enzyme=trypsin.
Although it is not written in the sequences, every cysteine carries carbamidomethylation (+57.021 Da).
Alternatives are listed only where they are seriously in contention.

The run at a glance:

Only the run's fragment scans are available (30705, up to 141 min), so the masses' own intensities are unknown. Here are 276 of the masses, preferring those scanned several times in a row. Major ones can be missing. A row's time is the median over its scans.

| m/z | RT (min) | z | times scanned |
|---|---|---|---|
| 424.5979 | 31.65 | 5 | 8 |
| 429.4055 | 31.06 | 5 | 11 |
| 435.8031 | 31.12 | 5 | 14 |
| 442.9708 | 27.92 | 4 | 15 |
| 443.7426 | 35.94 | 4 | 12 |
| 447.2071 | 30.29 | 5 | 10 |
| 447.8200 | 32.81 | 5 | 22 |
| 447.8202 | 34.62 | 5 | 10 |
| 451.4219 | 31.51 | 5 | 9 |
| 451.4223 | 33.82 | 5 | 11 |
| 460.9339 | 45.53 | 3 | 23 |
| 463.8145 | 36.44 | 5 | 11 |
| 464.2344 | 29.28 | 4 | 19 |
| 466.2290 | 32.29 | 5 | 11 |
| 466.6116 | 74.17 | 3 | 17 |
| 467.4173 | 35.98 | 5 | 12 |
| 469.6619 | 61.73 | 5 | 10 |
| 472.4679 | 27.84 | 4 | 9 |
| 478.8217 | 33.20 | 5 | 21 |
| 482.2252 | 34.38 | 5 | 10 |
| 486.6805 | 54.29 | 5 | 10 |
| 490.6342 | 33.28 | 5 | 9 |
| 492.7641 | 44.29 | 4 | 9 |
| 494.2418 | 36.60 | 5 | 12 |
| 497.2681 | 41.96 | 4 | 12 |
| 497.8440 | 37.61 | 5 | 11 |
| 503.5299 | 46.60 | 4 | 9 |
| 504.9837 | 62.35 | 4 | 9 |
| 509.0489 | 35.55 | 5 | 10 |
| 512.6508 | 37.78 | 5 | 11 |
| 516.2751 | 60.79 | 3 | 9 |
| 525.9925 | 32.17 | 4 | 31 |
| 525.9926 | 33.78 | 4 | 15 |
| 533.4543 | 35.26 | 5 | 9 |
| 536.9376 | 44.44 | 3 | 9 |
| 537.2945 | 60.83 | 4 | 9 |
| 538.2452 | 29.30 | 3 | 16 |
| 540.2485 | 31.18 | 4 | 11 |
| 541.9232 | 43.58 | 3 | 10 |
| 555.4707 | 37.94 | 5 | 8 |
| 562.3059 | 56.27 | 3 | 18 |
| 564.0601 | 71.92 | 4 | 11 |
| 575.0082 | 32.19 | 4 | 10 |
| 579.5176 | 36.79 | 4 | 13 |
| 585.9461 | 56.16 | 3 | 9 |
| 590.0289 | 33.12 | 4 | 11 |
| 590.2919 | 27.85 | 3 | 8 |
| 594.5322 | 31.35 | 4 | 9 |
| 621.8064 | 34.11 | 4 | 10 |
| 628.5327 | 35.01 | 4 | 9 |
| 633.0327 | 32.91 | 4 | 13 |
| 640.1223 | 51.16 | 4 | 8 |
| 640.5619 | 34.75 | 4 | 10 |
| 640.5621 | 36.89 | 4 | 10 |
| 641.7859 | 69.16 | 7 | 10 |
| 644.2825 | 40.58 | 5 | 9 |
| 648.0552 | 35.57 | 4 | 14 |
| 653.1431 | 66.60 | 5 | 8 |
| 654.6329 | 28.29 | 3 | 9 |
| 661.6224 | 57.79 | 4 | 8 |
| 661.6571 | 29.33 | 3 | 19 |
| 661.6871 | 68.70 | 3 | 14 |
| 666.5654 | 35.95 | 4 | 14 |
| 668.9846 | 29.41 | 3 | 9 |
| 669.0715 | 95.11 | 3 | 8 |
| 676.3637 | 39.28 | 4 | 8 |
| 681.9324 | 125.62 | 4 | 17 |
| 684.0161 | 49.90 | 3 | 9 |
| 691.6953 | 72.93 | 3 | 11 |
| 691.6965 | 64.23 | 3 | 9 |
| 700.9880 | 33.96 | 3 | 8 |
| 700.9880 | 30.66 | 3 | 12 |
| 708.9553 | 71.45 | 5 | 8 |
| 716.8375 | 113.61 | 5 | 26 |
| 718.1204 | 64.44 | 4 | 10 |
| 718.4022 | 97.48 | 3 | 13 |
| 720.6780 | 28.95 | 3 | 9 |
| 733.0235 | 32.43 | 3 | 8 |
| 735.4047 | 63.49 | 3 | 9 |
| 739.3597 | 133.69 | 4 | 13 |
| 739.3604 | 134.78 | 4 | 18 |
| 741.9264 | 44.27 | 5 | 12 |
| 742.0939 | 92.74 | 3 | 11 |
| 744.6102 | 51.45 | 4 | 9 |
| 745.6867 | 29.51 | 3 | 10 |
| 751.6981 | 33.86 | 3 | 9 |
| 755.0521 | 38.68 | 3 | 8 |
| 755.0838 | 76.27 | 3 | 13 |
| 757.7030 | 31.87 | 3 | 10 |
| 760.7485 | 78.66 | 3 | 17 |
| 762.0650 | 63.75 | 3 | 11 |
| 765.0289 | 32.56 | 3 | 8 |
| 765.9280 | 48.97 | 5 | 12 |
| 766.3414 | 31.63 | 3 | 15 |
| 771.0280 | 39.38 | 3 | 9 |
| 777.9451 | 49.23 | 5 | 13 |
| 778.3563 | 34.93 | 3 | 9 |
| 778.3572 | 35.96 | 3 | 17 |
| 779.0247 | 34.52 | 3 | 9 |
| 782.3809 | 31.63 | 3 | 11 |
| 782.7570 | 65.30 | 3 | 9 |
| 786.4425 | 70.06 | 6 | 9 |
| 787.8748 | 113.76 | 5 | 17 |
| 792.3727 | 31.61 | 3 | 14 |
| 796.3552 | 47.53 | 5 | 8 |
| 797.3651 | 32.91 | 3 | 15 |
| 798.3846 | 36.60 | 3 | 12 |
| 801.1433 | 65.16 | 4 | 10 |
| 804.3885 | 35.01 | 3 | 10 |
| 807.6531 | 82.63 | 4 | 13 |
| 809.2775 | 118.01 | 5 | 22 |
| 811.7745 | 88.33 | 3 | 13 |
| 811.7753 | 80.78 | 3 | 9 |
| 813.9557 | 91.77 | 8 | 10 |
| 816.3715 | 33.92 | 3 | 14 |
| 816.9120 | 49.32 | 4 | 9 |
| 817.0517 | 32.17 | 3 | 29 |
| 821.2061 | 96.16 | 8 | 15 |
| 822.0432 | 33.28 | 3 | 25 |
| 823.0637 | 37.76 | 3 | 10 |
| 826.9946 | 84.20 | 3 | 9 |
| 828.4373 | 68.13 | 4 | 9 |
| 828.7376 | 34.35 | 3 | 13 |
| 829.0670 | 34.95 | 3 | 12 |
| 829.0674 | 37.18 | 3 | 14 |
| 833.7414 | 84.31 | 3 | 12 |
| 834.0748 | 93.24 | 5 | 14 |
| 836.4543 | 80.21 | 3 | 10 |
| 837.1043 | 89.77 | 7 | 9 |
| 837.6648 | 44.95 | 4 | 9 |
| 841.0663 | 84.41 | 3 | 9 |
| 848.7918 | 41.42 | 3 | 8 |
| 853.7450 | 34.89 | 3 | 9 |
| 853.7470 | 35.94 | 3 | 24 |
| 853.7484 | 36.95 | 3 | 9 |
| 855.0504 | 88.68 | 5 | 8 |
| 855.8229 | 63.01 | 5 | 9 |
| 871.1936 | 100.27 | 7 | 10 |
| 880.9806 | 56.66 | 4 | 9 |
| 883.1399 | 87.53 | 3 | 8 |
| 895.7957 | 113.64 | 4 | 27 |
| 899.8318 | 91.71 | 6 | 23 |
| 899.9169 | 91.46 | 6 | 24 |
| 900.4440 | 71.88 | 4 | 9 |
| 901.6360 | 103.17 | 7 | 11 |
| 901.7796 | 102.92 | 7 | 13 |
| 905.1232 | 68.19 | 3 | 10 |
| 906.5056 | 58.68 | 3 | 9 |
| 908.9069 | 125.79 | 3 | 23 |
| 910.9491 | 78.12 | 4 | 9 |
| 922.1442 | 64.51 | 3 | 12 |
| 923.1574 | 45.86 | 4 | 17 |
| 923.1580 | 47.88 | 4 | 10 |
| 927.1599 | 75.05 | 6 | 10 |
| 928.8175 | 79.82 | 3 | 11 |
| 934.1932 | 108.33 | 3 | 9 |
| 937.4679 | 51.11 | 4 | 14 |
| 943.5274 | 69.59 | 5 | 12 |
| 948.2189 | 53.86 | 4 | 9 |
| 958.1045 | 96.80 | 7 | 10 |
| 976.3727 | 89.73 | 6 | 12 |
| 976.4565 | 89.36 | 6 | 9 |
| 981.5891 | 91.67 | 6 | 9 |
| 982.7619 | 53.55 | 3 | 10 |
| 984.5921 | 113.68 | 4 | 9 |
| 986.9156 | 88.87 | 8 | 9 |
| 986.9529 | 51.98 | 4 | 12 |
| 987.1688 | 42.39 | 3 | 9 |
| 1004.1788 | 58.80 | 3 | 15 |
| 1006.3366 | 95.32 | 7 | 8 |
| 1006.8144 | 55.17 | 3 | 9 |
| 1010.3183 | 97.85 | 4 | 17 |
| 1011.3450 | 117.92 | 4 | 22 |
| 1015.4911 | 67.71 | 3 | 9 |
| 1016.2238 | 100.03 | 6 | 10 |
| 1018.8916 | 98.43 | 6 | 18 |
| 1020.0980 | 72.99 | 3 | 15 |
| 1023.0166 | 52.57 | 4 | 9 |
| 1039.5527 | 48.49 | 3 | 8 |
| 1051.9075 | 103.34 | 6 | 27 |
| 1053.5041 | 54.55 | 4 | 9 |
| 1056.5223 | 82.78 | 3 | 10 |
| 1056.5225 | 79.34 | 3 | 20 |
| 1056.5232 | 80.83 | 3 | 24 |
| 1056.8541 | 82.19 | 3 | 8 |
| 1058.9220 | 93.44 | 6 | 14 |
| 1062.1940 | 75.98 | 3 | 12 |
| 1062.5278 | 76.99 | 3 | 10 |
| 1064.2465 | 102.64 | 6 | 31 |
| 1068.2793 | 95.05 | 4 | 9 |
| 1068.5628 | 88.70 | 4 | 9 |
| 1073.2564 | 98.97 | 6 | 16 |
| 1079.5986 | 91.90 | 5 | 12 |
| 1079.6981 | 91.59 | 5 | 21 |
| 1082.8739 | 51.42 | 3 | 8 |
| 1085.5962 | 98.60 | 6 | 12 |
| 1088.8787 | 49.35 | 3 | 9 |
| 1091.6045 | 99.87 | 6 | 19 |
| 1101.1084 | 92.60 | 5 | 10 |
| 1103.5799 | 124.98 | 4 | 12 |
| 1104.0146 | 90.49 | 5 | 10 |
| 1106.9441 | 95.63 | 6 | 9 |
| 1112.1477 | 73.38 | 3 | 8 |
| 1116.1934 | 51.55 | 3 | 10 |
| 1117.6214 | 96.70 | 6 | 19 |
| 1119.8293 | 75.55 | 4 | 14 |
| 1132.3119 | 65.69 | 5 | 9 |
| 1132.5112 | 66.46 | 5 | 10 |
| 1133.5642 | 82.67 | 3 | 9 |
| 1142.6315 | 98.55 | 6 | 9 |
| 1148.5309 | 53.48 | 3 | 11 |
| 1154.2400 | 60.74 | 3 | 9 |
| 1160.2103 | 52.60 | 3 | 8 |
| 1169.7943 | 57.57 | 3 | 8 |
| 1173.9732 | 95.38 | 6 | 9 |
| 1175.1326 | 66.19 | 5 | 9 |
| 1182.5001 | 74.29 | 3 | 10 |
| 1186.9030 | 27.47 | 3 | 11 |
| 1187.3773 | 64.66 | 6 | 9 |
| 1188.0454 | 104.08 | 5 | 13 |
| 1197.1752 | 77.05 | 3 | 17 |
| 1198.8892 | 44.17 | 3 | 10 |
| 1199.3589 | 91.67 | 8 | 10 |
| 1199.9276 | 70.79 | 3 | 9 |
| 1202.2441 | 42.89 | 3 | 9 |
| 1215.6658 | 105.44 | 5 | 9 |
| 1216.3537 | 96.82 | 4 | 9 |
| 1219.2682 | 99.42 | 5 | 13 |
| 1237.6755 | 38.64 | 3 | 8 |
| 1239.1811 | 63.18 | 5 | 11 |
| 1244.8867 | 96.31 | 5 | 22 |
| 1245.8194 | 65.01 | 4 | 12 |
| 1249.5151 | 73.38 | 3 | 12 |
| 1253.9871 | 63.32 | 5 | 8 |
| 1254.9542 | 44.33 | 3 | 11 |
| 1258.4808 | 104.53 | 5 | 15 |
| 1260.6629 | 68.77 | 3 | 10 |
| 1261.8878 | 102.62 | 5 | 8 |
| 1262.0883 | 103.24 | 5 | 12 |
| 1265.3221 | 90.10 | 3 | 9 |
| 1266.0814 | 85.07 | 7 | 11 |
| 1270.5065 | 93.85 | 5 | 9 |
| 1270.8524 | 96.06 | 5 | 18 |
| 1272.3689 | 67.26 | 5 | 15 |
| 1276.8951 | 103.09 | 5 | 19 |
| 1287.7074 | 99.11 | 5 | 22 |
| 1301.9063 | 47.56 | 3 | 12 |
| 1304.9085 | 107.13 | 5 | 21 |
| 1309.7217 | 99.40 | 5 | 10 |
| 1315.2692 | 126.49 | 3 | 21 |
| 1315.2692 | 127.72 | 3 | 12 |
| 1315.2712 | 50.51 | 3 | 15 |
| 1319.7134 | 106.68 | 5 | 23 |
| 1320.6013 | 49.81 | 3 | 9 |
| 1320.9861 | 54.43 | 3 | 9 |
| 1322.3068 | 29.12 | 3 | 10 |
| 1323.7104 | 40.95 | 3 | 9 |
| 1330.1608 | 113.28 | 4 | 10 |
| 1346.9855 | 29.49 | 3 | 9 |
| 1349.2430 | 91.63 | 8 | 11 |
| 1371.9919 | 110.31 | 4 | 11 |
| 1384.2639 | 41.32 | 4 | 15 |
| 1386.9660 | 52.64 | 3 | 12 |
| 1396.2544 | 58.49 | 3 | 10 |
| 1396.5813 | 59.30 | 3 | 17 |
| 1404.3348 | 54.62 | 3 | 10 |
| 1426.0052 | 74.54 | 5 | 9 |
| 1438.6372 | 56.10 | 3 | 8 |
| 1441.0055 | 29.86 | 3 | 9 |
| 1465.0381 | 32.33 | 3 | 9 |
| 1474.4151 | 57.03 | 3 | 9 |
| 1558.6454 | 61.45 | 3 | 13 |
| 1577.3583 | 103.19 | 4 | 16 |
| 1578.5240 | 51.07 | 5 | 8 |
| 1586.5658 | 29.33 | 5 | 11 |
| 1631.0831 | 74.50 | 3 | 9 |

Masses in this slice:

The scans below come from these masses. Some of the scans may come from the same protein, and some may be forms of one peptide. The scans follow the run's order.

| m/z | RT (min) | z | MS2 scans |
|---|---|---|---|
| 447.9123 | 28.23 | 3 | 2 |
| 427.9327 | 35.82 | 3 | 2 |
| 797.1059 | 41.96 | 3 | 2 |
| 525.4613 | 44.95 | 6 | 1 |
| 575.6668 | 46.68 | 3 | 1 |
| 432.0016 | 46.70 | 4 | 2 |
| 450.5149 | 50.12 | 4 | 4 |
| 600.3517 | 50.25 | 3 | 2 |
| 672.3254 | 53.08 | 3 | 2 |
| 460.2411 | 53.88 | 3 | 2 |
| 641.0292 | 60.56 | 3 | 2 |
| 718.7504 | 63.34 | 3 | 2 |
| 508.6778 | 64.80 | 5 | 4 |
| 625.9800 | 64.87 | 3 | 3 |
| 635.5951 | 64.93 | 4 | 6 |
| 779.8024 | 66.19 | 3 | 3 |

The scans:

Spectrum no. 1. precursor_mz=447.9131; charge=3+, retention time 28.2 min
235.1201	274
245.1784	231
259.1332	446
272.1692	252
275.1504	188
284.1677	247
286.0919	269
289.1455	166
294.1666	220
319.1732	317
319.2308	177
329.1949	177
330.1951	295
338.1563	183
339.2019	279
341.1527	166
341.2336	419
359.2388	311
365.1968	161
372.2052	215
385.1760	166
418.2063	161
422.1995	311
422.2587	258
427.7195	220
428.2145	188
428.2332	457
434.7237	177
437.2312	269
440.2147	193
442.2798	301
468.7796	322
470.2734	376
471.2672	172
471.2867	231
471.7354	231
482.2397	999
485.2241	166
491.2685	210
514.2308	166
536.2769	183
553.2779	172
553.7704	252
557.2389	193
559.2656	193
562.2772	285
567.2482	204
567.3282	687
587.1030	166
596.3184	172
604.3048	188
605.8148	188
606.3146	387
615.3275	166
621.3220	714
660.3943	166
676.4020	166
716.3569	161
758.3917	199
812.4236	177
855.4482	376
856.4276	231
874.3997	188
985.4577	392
Best match: LAREPHRYSGR (prob. 0.95)
Assignments:
  284.1677 b5^2
  319.1732 y3
  341.2336 b3
  427.7195 y7-H2O^2
  428.2145 y7-NH3^2
  442.2798 a4
  470.2734 b4
  482.2397 y4
  567.3282 b5
  605.8148 y10-H2O^2
  606.3146 y10-NH3^2
  621.3220 y5-NH3

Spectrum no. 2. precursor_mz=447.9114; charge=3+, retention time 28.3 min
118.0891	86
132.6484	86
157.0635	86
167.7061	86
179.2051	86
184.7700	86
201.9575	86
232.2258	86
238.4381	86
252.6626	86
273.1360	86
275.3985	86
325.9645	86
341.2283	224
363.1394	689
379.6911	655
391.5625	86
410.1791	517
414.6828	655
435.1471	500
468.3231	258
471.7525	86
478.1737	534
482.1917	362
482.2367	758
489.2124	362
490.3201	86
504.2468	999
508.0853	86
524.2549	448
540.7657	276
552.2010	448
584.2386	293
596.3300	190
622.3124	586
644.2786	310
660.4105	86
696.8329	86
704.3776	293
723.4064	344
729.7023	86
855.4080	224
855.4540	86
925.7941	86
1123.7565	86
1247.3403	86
Best match: LAREPHRYSGR (prob. 0.90)
Assignments:
  341.2283 b3
  379.6911 y6-NH3^2
  482.2367 y4
  704.3776 b6
  855.4080 y7-NH3

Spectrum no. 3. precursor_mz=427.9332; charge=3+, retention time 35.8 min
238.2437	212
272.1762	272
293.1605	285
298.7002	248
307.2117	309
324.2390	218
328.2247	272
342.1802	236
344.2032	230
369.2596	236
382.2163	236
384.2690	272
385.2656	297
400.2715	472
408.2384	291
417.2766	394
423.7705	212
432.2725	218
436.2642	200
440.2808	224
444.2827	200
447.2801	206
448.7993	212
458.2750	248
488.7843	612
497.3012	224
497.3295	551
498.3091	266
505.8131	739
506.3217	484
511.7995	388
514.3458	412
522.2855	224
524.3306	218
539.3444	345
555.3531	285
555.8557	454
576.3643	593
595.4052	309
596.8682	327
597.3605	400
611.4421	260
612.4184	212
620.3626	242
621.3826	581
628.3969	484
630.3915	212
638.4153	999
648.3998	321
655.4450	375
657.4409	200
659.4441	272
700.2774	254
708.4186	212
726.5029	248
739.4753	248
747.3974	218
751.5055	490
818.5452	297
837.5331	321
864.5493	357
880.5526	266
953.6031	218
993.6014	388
Best match: ATVNQLVRKPR (prob. 0.99)
Assignments:
  272.1762 y2
  328.2247 y5^2
  342.1802 internal-VNQ
  400.2715 y3
  440.2808 y7-NH3^2
  448.7993 y7^2
  497.3012 b9-NH3^2
  505.8131 b9^2
  539.3444 y4-NH3
  555.3531 y9^2
  596.8682 y10-H2O^2
  597.3605 y10-NH3^2
  638.4153 y5-NH3
  655.4450 y5
  708.4186 b7-H2O
  751.5055 y6-NH3
  993.6014 b9-NH3

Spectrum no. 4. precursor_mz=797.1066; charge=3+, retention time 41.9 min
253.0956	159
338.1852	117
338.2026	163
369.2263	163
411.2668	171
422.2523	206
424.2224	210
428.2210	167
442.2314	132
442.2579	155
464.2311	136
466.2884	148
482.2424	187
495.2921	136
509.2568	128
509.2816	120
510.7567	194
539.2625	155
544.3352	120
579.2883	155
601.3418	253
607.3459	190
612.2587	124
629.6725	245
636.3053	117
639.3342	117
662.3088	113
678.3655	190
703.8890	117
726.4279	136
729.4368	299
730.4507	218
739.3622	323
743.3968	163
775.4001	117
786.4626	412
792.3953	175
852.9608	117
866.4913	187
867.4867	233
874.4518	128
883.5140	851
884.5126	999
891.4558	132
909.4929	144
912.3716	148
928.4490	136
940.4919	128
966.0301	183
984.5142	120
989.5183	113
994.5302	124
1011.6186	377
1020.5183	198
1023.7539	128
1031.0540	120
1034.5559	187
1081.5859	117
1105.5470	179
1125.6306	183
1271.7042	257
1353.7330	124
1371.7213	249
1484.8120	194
Best match: NIPVGSTVHNVEMKPGKGGQLAR (prob. 0.90)
Assignments:
  338.1852 internal-TVH
  442.2314 internal-PVGST
  442.2579 y9^2
  601.3418 y6
  729.4368 y7
  786.4626 y8
  866.4913 y9-NH3
  883.5140 y9
  1011.6186 y10
  1081.5859 y21^2
  1125.6306 y11-NH3
  1271.7042 y12
  1353.7330 y13-NH3
  1484.8120 y14

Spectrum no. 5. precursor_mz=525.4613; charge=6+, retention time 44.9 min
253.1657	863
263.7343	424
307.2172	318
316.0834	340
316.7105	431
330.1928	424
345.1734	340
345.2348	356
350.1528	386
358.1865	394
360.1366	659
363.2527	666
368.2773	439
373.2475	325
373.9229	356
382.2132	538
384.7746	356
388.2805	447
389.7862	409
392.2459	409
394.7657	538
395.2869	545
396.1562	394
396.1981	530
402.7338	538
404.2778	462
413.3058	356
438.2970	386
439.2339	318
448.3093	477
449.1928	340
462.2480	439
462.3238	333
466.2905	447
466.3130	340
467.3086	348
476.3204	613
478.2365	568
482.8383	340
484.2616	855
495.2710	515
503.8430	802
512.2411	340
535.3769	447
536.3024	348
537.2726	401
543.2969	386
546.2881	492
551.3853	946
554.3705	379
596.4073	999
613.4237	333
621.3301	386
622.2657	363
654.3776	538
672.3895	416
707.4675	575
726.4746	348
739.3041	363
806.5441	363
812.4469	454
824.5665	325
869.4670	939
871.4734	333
Best match: LRRLGKVQMLAQAAEEHPLHGGTGIAHTR (prob. 0.60); alternatively other (prob. 0.40)
Assignments:
  253.1657 b2-NH3
  396.1562 internal-EEH
  462.2480 internal-PLHGG
  476.3204 b8^2
  596.4073 b5
  654.3776 y6
  806.5441 b7-NH3
  812.4469 y8
  869.4670 y9

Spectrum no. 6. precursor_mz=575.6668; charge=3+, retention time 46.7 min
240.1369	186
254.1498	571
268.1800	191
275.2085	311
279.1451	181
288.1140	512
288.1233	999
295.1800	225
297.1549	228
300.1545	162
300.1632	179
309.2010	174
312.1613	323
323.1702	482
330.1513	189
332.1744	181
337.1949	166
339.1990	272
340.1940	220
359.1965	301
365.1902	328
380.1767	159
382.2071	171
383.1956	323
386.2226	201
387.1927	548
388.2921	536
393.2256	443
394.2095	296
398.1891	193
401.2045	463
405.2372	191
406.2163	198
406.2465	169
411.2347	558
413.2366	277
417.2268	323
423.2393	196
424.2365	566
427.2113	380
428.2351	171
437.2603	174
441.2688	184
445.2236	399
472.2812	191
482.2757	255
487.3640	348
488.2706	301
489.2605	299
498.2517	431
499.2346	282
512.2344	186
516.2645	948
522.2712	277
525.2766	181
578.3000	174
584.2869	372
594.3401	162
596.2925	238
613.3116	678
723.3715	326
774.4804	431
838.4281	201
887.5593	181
Best match: GQKMAPPQISAEVLKK (prob. 0.99)
Assignments:
  275.2085 y2
  297.1549 b3-NH3
  300.1545 internal-AEV
  323.1702 internal-PPQ
  388.2921 y3
  394.2095 internal-APPQ
  401.2045 internal-ISAE
  417.2268 a4
  427.2113 b4-H2O
  428.2351 internal-KMAP
  445.2236 b4
  487.3640 y4
  488.2706 a5
  498.2517 b5-H2O
  499.2346 b5-NH3
  516.2645 b5
  596.2925 b6-NH3
  613.3116 b6
  774.4804 y7
  838.4281 b8
  887.5593 y8

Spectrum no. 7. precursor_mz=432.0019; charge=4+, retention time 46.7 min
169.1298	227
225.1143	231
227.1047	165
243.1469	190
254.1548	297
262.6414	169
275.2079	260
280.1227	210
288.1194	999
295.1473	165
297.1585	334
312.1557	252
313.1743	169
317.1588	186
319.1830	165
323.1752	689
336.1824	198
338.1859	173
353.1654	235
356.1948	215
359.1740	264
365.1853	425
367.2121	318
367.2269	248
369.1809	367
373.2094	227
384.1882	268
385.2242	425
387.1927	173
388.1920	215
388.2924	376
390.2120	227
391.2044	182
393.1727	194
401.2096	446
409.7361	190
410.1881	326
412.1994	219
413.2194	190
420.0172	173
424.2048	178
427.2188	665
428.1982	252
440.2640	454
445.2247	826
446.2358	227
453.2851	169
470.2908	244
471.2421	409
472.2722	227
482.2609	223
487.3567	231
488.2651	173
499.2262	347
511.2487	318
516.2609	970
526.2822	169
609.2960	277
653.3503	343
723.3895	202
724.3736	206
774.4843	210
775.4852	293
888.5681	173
Same neutral mass as scan 6, at another charge and at about the same time. The peaks in common include that scan's b4, b5, y2, y3 and y4.
Best match: GQKMAPPQISAEVLKK (prob. 0.90)
Assignments:
  275.2079 y2
  288.1194 internal-SAE
  297.1585 b3-NH3
  388.2924 y3
  427.2188 b4-H2O
  428.1982 b4-NH3
  445.2247 b4
  487.3567 y4
  488.2651 a5
  516.2609 b5

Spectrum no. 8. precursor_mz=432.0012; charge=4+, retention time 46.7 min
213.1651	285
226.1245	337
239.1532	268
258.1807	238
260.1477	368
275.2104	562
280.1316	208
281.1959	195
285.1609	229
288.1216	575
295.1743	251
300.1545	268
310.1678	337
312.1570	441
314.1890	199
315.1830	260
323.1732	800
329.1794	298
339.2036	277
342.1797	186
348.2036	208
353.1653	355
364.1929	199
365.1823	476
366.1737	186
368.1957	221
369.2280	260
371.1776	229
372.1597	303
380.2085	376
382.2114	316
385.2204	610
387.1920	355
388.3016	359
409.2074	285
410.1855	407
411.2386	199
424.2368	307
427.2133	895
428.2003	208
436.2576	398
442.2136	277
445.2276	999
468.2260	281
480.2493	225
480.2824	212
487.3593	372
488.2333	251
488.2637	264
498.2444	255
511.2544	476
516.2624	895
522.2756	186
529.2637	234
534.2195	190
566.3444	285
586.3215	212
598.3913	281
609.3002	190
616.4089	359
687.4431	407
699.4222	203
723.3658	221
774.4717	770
The same precursor as scan 7 and at about the same time. Shared peaks include that scan's b4, b5, y2 and y4.
Best match: GQKMAPPQISAEVLKK (prob. 0.99)
Assignments:
  258.1807 y2-NH3
  275.2104 y2
  288.1216 internal-SAE
  300.1545 internal-AEV
  323.1732 internal-PPQ
  339.2036 y9^3
  387.1920 internal-SAEV
  427.2133 b4-H2O
  428.2003 b4-NH3
  436.2576 internal-PPQI
  445.2276 b4
  487.3593 y4
  488.2637 a5
  498.2444 b5-H2O
  511.2544 b10-NH3^2
  516.2624 b5
  598.3913 y5-H2O
  616.4089 y5
  687.4431 y6
  774.4717 y7

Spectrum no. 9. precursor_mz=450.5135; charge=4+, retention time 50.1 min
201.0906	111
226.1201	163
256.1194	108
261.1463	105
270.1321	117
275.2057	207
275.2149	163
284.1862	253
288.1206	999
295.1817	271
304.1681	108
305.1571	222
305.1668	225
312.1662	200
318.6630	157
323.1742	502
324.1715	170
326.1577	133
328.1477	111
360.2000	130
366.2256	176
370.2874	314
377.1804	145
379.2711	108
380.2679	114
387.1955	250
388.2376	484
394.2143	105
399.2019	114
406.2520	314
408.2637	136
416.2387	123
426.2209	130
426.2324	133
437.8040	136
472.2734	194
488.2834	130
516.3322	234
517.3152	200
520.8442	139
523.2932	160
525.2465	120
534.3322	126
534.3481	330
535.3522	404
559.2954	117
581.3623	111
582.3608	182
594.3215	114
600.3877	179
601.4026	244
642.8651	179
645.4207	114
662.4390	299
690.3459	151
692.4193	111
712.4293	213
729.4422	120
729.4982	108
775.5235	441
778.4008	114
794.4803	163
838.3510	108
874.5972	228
Best match: MAPPQISAEVLKKMKK (prob. 0.99)
Assignments:
  275.2057 y2
  288.1206 internal-SAE
  323.1742 internal-PPQ
  388.2376 y3-H2O
  394.2143 internal-APPQ
  406.2520 y3
  437.8040 y7^2
  517.3152 y4-NH3
  523.2932 internal-PPQIS
  525.2465 b5
  534.3481 y4
  581.3623 y10^2
  645.4207 y5-NH3
  662.4390 y5
  775.5235 y6
  778.4008 b8-H2O
  874.5972 y7

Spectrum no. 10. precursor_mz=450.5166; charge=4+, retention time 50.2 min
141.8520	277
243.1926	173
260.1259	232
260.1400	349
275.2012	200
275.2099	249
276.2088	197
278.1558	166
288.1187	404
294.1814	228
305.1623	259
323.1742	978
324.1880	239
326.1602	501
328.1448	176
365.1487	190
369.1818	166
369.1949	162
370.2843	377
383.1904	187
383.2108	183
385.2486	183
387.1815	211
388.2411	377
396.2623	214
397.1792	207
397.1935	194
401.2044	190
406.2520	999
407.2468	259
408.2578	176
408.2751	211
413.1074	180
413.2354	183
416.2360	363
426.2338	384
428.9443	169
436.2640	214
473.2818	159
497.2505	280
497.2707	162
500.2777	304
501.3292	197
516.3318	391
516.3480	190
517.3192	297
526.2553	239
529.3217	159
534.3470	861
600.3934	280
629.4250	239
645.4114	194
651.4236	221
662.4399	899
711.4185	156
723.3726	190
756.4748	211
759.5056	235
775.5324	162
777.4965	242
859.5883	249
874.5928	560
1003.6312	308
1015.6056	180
The same precursor as scan 9 and at about the same time. Recurring here: scan 9's y2, y3, y4, y5, y6 and y7.
Best match: MAPPQISAEVLKKMKK (prob. 0.99)
Assignments:
  275.2099 y2
  288.1187 internal-SAE
  323.1742 internal-PPQ
  370.2843 internal-LKK
  388.2411 y3-H2O
  397.1935 b4
  401.2044 internal-ISAE
  406.2520 y3
  501.3292 internal-LKKM
  517.3192 y4-NH3
  529.3217 y9-NH3^2
  534.3470 y4
  645.4114 y5-NH3
  662.4399 y5
  775.5324 y6
  874.5928 y7
  1003.6312 y8

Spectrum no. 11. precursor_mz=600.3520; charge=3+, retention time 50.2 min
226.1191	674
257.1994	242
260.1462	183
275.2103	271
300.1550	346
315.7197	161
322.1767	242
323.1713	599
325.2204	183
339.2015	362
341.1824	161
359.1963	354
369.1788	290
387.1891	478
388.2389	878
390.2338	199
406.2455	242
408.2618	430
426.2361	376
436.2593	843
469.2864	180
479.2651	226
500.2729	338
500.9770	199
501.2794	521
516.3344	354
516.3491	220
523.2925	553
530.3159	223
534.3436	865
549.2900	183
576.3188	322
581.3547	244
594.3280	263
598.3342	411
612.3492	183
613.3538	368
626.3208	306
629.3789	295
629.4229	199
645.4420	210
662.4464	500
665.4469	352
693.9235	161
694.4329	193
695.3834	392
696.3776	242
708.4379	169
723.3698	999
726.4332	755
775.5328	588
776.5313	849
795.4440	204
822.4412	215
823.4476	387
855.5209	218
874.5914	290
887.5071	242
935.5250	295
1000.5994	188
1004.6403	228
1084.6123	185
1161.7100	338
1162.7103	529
Same neutral mass as scan 10, in a different charge state and at about the same time. Shared peaks include scan 10's y2, y3, y4, y5, y6 and y7.
Best match: MAPPQISAEVLKKMKK (prob. 0.90)
Assignments:
  257.1994 y2-H2O
  275.2103 y2
  388.2389 y3-H2O
  406.2455 y3
  516.3344 y4-H2O
  534.3436 y4
  581.3547 y10^2
  629.3789 y11-NH3^2
  662.4464 y5
  775.5328 y6
  874.5914 y7
  1161.7100 y10

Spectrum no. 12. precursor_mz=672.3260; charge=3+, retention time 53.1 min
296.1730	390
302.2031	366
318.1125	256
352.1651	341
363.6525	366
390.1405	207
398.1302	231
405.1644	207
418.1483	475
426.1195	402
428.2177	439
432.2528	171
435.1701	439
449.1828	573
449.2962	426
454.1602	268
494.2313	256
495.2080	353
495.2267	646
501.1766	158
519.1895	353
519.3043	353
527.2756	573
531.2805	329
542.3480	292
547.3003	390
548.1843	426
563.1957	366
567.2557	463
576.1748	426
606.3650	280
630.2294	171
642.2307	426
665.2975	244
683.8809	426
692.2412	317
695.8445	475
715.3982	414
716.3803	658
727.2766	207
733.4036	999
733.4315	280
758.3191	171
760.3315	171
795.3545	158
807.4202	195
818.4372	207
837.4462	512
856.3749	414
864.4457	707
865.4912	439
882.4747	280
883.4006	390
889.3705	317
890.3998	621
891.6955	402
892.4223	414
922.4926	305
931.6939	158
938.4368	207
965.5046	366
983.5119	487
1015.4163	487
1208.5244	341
Best match: GRVYAVSMFNPQGNDMTK (prob. 0.90)
Assignments:
  296.1730 b3-NH3
  494.2313 y4
  519.3043 a5
  547.3003 b5
  567.2557 y10-H2O^2
  665.2975 y6
  715.3982 b7-H2O
  716.3803 b7-NH3
  733.4036 b7
  864.4457 b8
  892.4223 y16-H2O^2

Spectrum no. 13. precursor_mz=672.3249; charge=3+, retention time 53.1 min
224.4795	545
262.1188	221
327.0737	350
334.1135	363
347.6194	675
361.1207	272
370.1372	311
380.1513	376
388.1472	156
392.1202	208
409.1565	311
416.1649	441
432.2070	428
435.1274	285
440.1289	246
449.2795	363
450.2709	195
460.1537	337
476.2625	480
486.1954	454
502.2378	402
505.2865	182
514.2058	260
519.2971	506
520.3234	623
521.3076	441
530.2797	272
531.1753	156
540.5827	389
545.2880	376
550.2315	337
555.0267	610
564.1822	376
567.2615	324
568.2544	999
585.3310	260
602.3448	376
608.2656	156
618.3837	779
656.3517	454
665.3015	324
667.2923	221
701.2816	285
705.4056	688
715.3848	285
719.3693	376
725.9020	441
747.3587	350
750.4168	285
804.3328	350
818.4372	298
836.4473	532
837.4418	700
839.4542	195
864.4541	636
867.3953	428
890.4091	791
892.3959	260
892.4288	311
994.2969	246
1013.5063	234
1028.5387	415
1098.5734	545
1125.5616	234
Best match: GRVYAVSMFNPQGNDMTK (prob. 0.90)
Assignments:
  476.2625 b4
  530.2797 b5-NH3
  567.2615 y10-H2O^2
  608.2656 y5
  665.3015 y6
  715.3848 b7-H2O
  836.4473 a8
  864.4541 b8
  890.4091 y8
  892.3959 y16-H2O^2
  1125.5616 b10

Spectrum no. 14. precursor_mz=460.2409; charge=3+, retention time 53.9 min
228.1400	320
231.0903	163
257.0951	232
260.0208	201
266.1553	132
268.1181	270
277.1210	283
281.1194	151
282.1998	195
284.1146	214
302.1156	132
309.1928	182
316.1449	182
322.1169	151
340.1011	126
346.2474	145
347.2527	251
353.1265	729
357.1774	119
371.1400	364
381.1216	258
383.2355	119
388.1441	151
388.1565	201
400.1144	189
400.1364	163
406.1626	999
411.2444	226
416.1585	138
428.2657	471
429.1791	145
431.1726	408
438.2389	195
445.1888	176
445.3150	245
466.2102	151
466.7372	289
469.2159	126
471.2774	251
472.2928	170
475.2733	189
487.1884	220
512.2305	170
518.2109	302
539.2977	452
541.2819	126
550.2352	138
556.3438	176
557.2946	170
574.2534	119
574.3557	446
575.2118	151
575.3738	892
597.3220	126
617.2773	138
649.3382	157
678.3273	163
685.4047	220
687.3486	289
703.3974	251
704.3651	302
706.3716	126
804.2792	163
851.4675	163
Best match: INDWFEEVKAK (prob. 0.90)
Assignments:
  346.2474 y3
  445.3150 y4
  556.3438 y5-H2O
  574.3557 y5
  703.3974 y6

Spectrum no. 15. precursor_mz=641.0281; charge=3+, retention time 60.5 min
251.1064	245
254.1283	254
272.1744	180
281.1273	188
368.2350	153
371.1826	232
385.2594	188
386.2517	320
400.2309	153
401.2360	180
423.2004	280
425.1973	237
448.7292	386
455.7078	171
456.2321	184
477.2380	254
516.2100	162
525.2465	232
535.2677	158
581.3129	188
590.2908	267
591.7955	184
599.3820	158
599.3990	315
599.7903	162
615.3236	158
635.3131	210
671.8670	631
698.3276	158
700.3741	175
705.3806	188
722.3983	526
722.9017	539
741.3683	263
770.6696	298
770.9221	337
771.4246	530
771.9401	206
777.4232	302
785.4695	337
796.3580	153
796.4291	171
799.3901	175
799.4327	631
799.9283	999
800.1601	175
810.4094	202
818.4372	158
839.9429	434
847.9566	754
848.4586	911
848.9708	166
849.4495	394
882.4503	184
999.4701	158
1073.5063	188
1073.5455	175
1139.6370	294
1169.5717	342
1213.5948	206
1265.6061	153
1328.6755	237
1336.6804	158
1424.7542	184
Best match: LLPGPTGERNTWTLLPR (prob. 0.99)
Assignments:
  272.1744 y2
  368.2350 y3-NH3
  385.2594 y3
  599.3820 y5
  671.8670 y11^2
  722.3983 y12^2
  722.9017 y12^2+i
  770.9221 y13^2
  771.4246 y13^2+i
  785.4695 y6
  799.4327 y14^2
  799.9283 y14^2+i
  847.9566 y15^2
  848.4586 y15^2+i
  1139.6370 y9-NH3

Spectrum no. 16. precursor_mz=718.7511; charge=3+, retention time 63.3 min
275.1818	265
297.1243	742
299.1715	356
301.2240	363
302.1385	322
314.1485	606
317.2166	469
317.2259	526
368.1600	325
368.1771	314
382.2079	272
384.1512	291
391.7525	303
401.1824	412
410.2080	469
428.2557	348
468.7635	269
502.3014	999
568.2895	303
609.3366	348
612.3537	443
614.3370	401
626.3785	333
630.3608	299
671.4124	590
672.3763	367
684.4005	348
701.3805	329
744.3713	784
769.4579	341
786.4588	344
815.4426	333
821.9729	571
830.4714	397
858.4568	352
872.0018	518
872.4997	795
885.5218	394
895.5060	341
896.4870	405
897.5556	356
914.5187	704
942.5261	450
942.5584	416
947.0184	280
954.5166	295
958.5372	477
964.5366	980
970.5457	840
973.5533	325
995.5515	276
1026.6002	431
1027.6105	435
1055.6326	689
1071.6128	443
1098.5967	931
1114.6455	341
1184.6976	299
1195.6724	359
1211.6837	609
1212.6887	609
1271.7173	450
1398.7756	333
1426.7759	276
Best match: LLGQTSVDRLLQLSQGQAVK (prob. 0.90)
Assignments:
  299.1715 internal-LGQ
  302.1385 internal-SVD
  314.1485 internal-QGQ
  317.2166 y3
  401.1824 internal-SQGQ
  428.2557 y4-NH3
  502.3014 y5
  630.3608 y6
  769.4579 y14-NH3^2
  830.4714 y8
  872.0018 y16^2
  872.4997 y16^2+i
  958.5372 y9
  964.5366 y18^2
  970.5457 b9
  995.5515 b19-H2O^2
  1071.6128 y10
  1184.6976 y11

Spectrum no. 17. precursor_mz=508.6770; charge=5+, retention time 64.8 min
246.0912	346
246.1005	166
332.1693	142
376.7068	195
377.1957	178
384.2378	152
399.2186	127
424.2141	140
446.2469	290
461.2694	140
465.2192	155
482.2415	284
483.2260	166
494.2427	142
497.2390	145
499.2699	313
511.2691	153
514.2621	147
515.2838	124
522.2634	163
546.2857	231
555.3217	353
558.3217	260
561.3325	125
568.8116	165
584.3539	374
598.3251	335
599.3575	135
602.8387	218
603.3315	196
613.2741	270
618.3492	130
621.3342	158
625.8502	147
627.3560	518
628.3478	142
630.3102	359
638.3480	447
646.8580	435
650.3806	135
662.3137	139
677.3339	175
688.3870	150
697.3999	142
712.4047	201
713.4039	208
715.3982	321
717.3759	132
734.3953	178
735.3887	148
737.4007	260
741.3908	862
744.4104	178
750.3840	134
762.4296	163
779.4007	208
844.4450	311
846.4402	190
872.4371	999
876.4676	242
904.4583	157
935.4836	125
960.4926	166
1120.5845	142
Best match: MNIRDLEYLVALAEHRHFRR (prob. 0.90)
Assignments:
  246.0912 b2
  384.2378 internal-NIR
  446.2469 y6-NH3^2
  461.2694 y3-NH3
  499.2699 internal-NIRD
  515.2838 b4
  546.2857 y8-NH3^2
  598.3251 y4-NH3
  602.8387 y9-NH3^2
  613.2741 b5-NH3
  630.3102 b5
  638.3480 y10-NH3^2
  646.8580 y10^2
  744.4104 y12-NH3^2
  844.4450 a7
  872.4371 b7
  876.4676 b15-NH3^2

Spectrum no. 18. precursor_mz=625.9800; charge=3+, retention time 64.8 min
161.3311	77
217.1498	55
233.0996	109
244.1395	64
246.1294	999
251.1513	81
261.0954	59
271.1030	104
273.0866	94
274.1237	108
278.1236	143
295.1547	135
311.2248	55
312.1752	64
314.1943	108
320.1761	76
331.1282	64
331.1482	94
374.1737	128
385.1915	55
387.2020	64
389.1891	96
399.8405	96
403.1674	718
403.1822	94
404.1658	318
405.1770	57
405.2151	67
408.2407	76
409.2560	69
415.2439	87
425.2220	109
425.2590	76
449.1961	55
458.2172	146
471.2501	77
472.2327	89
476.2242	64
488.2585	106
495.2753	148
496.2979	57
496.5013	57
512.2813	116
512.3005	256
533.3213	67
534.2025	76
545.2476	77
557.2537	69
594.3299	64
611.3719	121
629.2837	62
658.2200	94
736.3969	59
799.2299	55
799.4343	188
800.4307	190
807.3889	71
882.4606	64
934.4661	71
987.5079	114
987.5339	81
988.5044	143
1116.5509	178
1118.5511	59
Best match: CIEMLIESTGMVSLHR (prob. 0.99)
Assignments:
  246.1294 a2
  251.1513 internal-LH
  274.1237 b2
  295.1547 y2-NH3
  312.1752 y2
  374.1737 internal-IEM
  389.1891 internal-TGMV
  403.1674 b3
  408.2407 y3-NH3
  425.2590 y3
  495.2753 y4-NH3
  512.3005 y4
  534.2025 b4
  594.3299 y5-NH3
  611.3719 y5
  629.2837 b5-H2O
  799.4343 y7
  800.4307 y7+i
  882.4606 y8-H2O
  987.5079 y9
  1116.5509 y10

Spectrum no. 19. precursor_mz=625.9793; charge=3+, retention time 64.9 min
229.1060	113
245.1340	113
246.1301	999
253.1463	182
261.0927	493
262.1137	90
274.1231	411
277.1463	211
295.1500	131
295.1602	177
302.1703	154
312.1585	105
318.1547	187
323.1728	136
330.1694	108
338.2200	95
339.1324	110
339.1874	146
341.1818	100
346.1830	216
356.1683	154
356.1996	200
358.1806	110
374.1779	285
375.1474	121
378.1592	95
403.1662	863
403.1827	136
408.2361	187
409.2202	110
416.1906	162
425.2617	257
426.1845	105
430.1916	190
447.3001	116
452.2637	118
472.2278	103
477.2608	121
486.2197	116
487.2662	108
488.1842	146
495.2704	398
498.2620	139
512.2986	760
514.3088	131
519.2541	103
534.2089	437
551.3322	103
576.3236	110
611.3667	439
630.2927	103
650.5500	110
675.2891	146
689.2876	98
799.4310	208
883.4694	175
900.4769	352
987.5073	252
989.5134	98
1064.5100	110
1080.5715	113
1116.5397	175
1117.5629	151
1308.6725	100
Same precursor as scan 18 and at about the same time. Recurring here: scan 18's b3, b4, y3, y4, y5, y7, y9 and y10.
Best match: CIEMLIESTGMVSLHR (prob. 0.99)
Assignments:
  245.1340 internal-ML
  246.1301 a2
  261.0927 internal-EM
  274.1231 b2
  295.1500 y2-NH3
  312.1585 internal-IES-H2O
  330.1694 internal-IES
  356.1683 internal-IEM-H2O
  374.1779 internal-IEM
  403.1662 b3
  408.2361 y3-NH3
  425.2617 y3
  495.2704 y4-NH3
  512.2986 y4
  534.2089 b4
  611.3667 y5
  799.4310 y7
  900.4769 y8
  987.5073 y9
  1116.5397 y10

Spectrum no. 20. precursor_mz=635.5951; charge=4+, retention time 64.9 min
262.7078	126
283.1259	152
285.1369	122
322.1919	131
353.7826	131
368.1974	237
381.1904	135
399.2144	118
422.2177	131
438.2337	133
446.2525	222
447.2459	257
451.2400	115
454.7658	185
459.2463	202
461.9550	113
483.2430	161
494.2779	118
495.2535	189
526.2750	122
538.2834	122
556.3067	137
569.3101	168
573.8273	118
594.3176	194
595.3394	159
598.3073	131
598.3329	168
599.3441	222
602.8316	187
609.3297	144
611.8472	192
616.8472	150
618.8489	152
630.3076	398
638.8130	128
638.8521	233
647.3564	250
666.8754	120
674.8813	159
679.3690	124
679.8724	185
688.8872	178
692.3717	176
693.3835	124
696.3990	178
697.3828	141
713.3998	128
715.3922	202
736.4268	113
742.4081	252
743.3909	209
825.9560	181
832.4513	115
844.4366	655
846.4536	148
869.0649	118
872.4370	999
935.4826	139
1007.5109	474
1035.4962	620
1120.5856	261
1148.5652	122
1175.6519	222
Best match: MNIRDLEYLVALAEHRHFRR (prob. 0.90)
Assignments:
  446.2525 y6-NH3^2
  454.7658 y6^2
  598.3329 y4-NH3
  602.8316 y9-NH3^2
  630.3076 b5
  696.3990 y11^2
  715.3922 a6
  743.3909 b6
  825.9560 y13-NH3^2
  844.4366 a7
  872.4370 b7
  1007.5109 a8
  1035.4962 b8

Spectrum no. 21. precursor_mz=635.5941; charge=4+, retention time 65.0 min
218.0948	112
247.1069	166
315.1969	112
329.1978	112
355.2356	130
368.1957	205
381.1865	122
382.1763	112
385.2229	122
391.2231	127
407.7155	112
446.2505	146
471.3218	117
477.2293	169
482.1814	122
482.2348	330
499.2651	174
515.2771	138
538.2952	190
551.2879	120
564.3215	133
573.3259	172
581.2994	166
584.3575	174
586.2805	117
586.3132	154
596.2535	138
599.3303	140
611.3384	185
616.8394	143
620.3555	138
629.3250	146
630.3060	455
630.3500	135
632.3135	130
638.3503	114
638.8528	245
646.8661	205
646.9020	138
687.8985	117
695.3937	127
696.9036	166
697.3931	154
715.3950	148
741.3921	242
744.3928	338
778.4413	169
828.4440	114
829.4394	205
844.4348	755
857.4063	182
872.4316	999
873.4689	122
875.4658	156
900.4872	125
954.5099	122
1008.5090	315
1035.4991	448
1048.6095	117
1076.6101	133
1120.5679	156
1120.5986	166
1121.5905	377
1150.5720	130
Same neutral mass as scan 17, in a different charge state and at about the same time. Shared peaks include that scan's b4, b5, b7 and y10^2.
Best match: MNIRDLEYLVALAEHRHFRR (prob. 0.90)
Assignments:
  218.0948 a2
  355.2356 internal-VALA
  385.2229 internal-IRD
  446.2505 y6-NH3^2
  499.2651 internal-NIRD
  515.2771 b4
  611.3384 y9^2
  630.3060 b5
  638.3503 y10-NH3^2
  646.8661 y10^2
  844.4348 a7
  872.4316 b7
  1035.4991 b8

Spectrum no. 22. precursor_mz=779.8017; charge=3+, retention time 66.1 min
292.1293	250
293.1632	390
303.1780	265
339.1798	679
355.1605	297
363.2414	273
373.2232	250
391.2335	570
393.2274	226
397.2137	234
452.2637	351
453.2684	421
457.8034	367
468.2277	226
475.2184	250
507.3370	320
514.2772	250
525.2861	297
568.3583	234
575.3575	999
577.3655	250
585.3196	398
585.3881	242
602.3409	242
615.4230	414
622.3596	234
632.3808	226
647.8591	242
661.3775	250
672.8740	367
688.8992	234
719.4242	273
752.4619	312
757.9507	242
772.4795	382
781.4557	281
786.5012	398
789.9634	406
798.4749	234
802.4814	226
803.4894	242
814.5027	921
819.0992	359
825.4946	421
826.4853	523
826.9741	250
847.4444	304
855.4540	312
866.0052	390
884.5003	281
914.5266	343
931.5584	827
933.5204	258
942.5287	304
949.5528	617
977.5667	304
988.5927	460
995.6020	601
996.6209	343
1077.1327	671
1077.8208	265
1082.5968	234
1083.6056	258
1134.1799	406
Best match: ALYKVLAQRVFVYGNRTIIL (prob. 0.90)
Assignments:
  391.2335 internal-YKV
  575.3575 b5
  615.4230 y5
  781.4557 y13-NH3^2
  789.9634 y13^2
  931.5584 y16^2
  949.5528 y8
  995.6020 y17^2
  1077.1327 y18^2

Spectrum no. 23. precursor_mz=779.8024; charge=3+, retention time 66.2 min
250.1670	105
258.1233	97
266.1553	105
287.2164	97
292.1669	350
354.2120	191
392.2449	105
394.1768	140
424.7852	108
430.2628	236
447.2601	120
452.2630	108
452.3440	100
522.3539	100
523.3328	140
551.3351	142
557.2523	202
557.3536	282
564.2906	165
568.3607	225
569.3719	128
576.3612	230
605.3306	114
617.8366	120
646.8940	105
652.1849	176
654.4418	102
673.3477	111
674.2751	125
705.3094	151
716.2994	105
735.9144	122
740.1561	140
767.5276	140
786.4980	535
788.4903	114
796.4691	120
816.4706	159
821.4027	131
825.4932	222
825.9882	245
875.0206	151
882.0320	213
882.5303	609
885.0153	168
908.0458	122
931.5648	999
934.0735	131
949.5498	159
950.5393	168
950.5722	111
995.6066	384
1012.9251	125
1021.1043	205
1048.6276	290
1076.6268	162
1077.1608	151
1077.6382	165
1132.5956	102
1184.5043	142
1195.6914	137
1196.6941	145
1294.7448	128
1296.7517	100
The same precursor as scan 22 and at about the same time. The peaks in common include scan 22's y8, y16^2 and y17^2.
Best match: ALYKVLAQRVFVYGNRTIIL (prob. 0.90)
Assignments:
  557.3536 b5-H2O
  786.4980 y7
  796.4691 b14-NH3^2
  816.4706 y14-H2O^2
  825.4932 y14^2
  825.9882 y14^2+i
  882.0320 y15^2
  931.5648 y16^2
  949.5498 y8
  995.6066 y17^2
  1048.6276 y9
  1077.1608 y18^2
  1195.6914 y10
  1196.6941 y10+i
  1294.7448 y11

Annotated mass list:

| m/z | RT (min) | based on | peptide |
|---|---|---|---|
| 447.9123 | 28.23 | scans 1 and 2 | LAREPHRYSGR |
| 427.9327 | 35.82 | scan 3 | ATVNQLVRKPR |
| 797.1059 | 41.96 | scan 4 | NIPVGSTVHNVEMKPGKGGQLAR |
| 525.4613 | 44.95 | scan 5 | LRRLGKVQMLAQAAEEHPLHGGTGIAHTR (uncertain) |
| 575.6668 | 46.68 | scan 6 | GQKMAPPQISAEVLKK |
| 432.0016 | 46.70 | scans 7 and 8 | GQKMAPPQISAEVLKK |
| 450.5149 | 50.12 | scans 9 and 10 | MAPPQISAEVLKKMKK |
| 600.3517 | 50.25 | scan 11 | MAPPQISAEVLKKMKK |
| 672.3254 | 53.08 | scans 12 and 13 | GRVYAVSMFNPQGNDMTK |
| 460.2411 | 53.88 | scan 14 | INDWFEEVKAK |
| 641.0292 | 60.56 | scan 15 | LLPGPTGERNTWTLLPR |
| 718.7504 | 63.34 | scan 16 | LLGQTSVDRLLQLSQGQAVK |
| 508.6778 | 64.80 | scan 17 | MNIRDLEYLVALAEHRHFRR |
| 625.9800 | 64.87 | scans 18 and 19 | CIEMLIESTGMVSLHR |
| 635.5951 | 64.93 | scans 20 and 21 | MNIRDLEYLVALAEHRHFRR |
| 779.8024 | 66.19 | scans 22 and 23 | ALYKVLAQRVFVYGNRTIIL |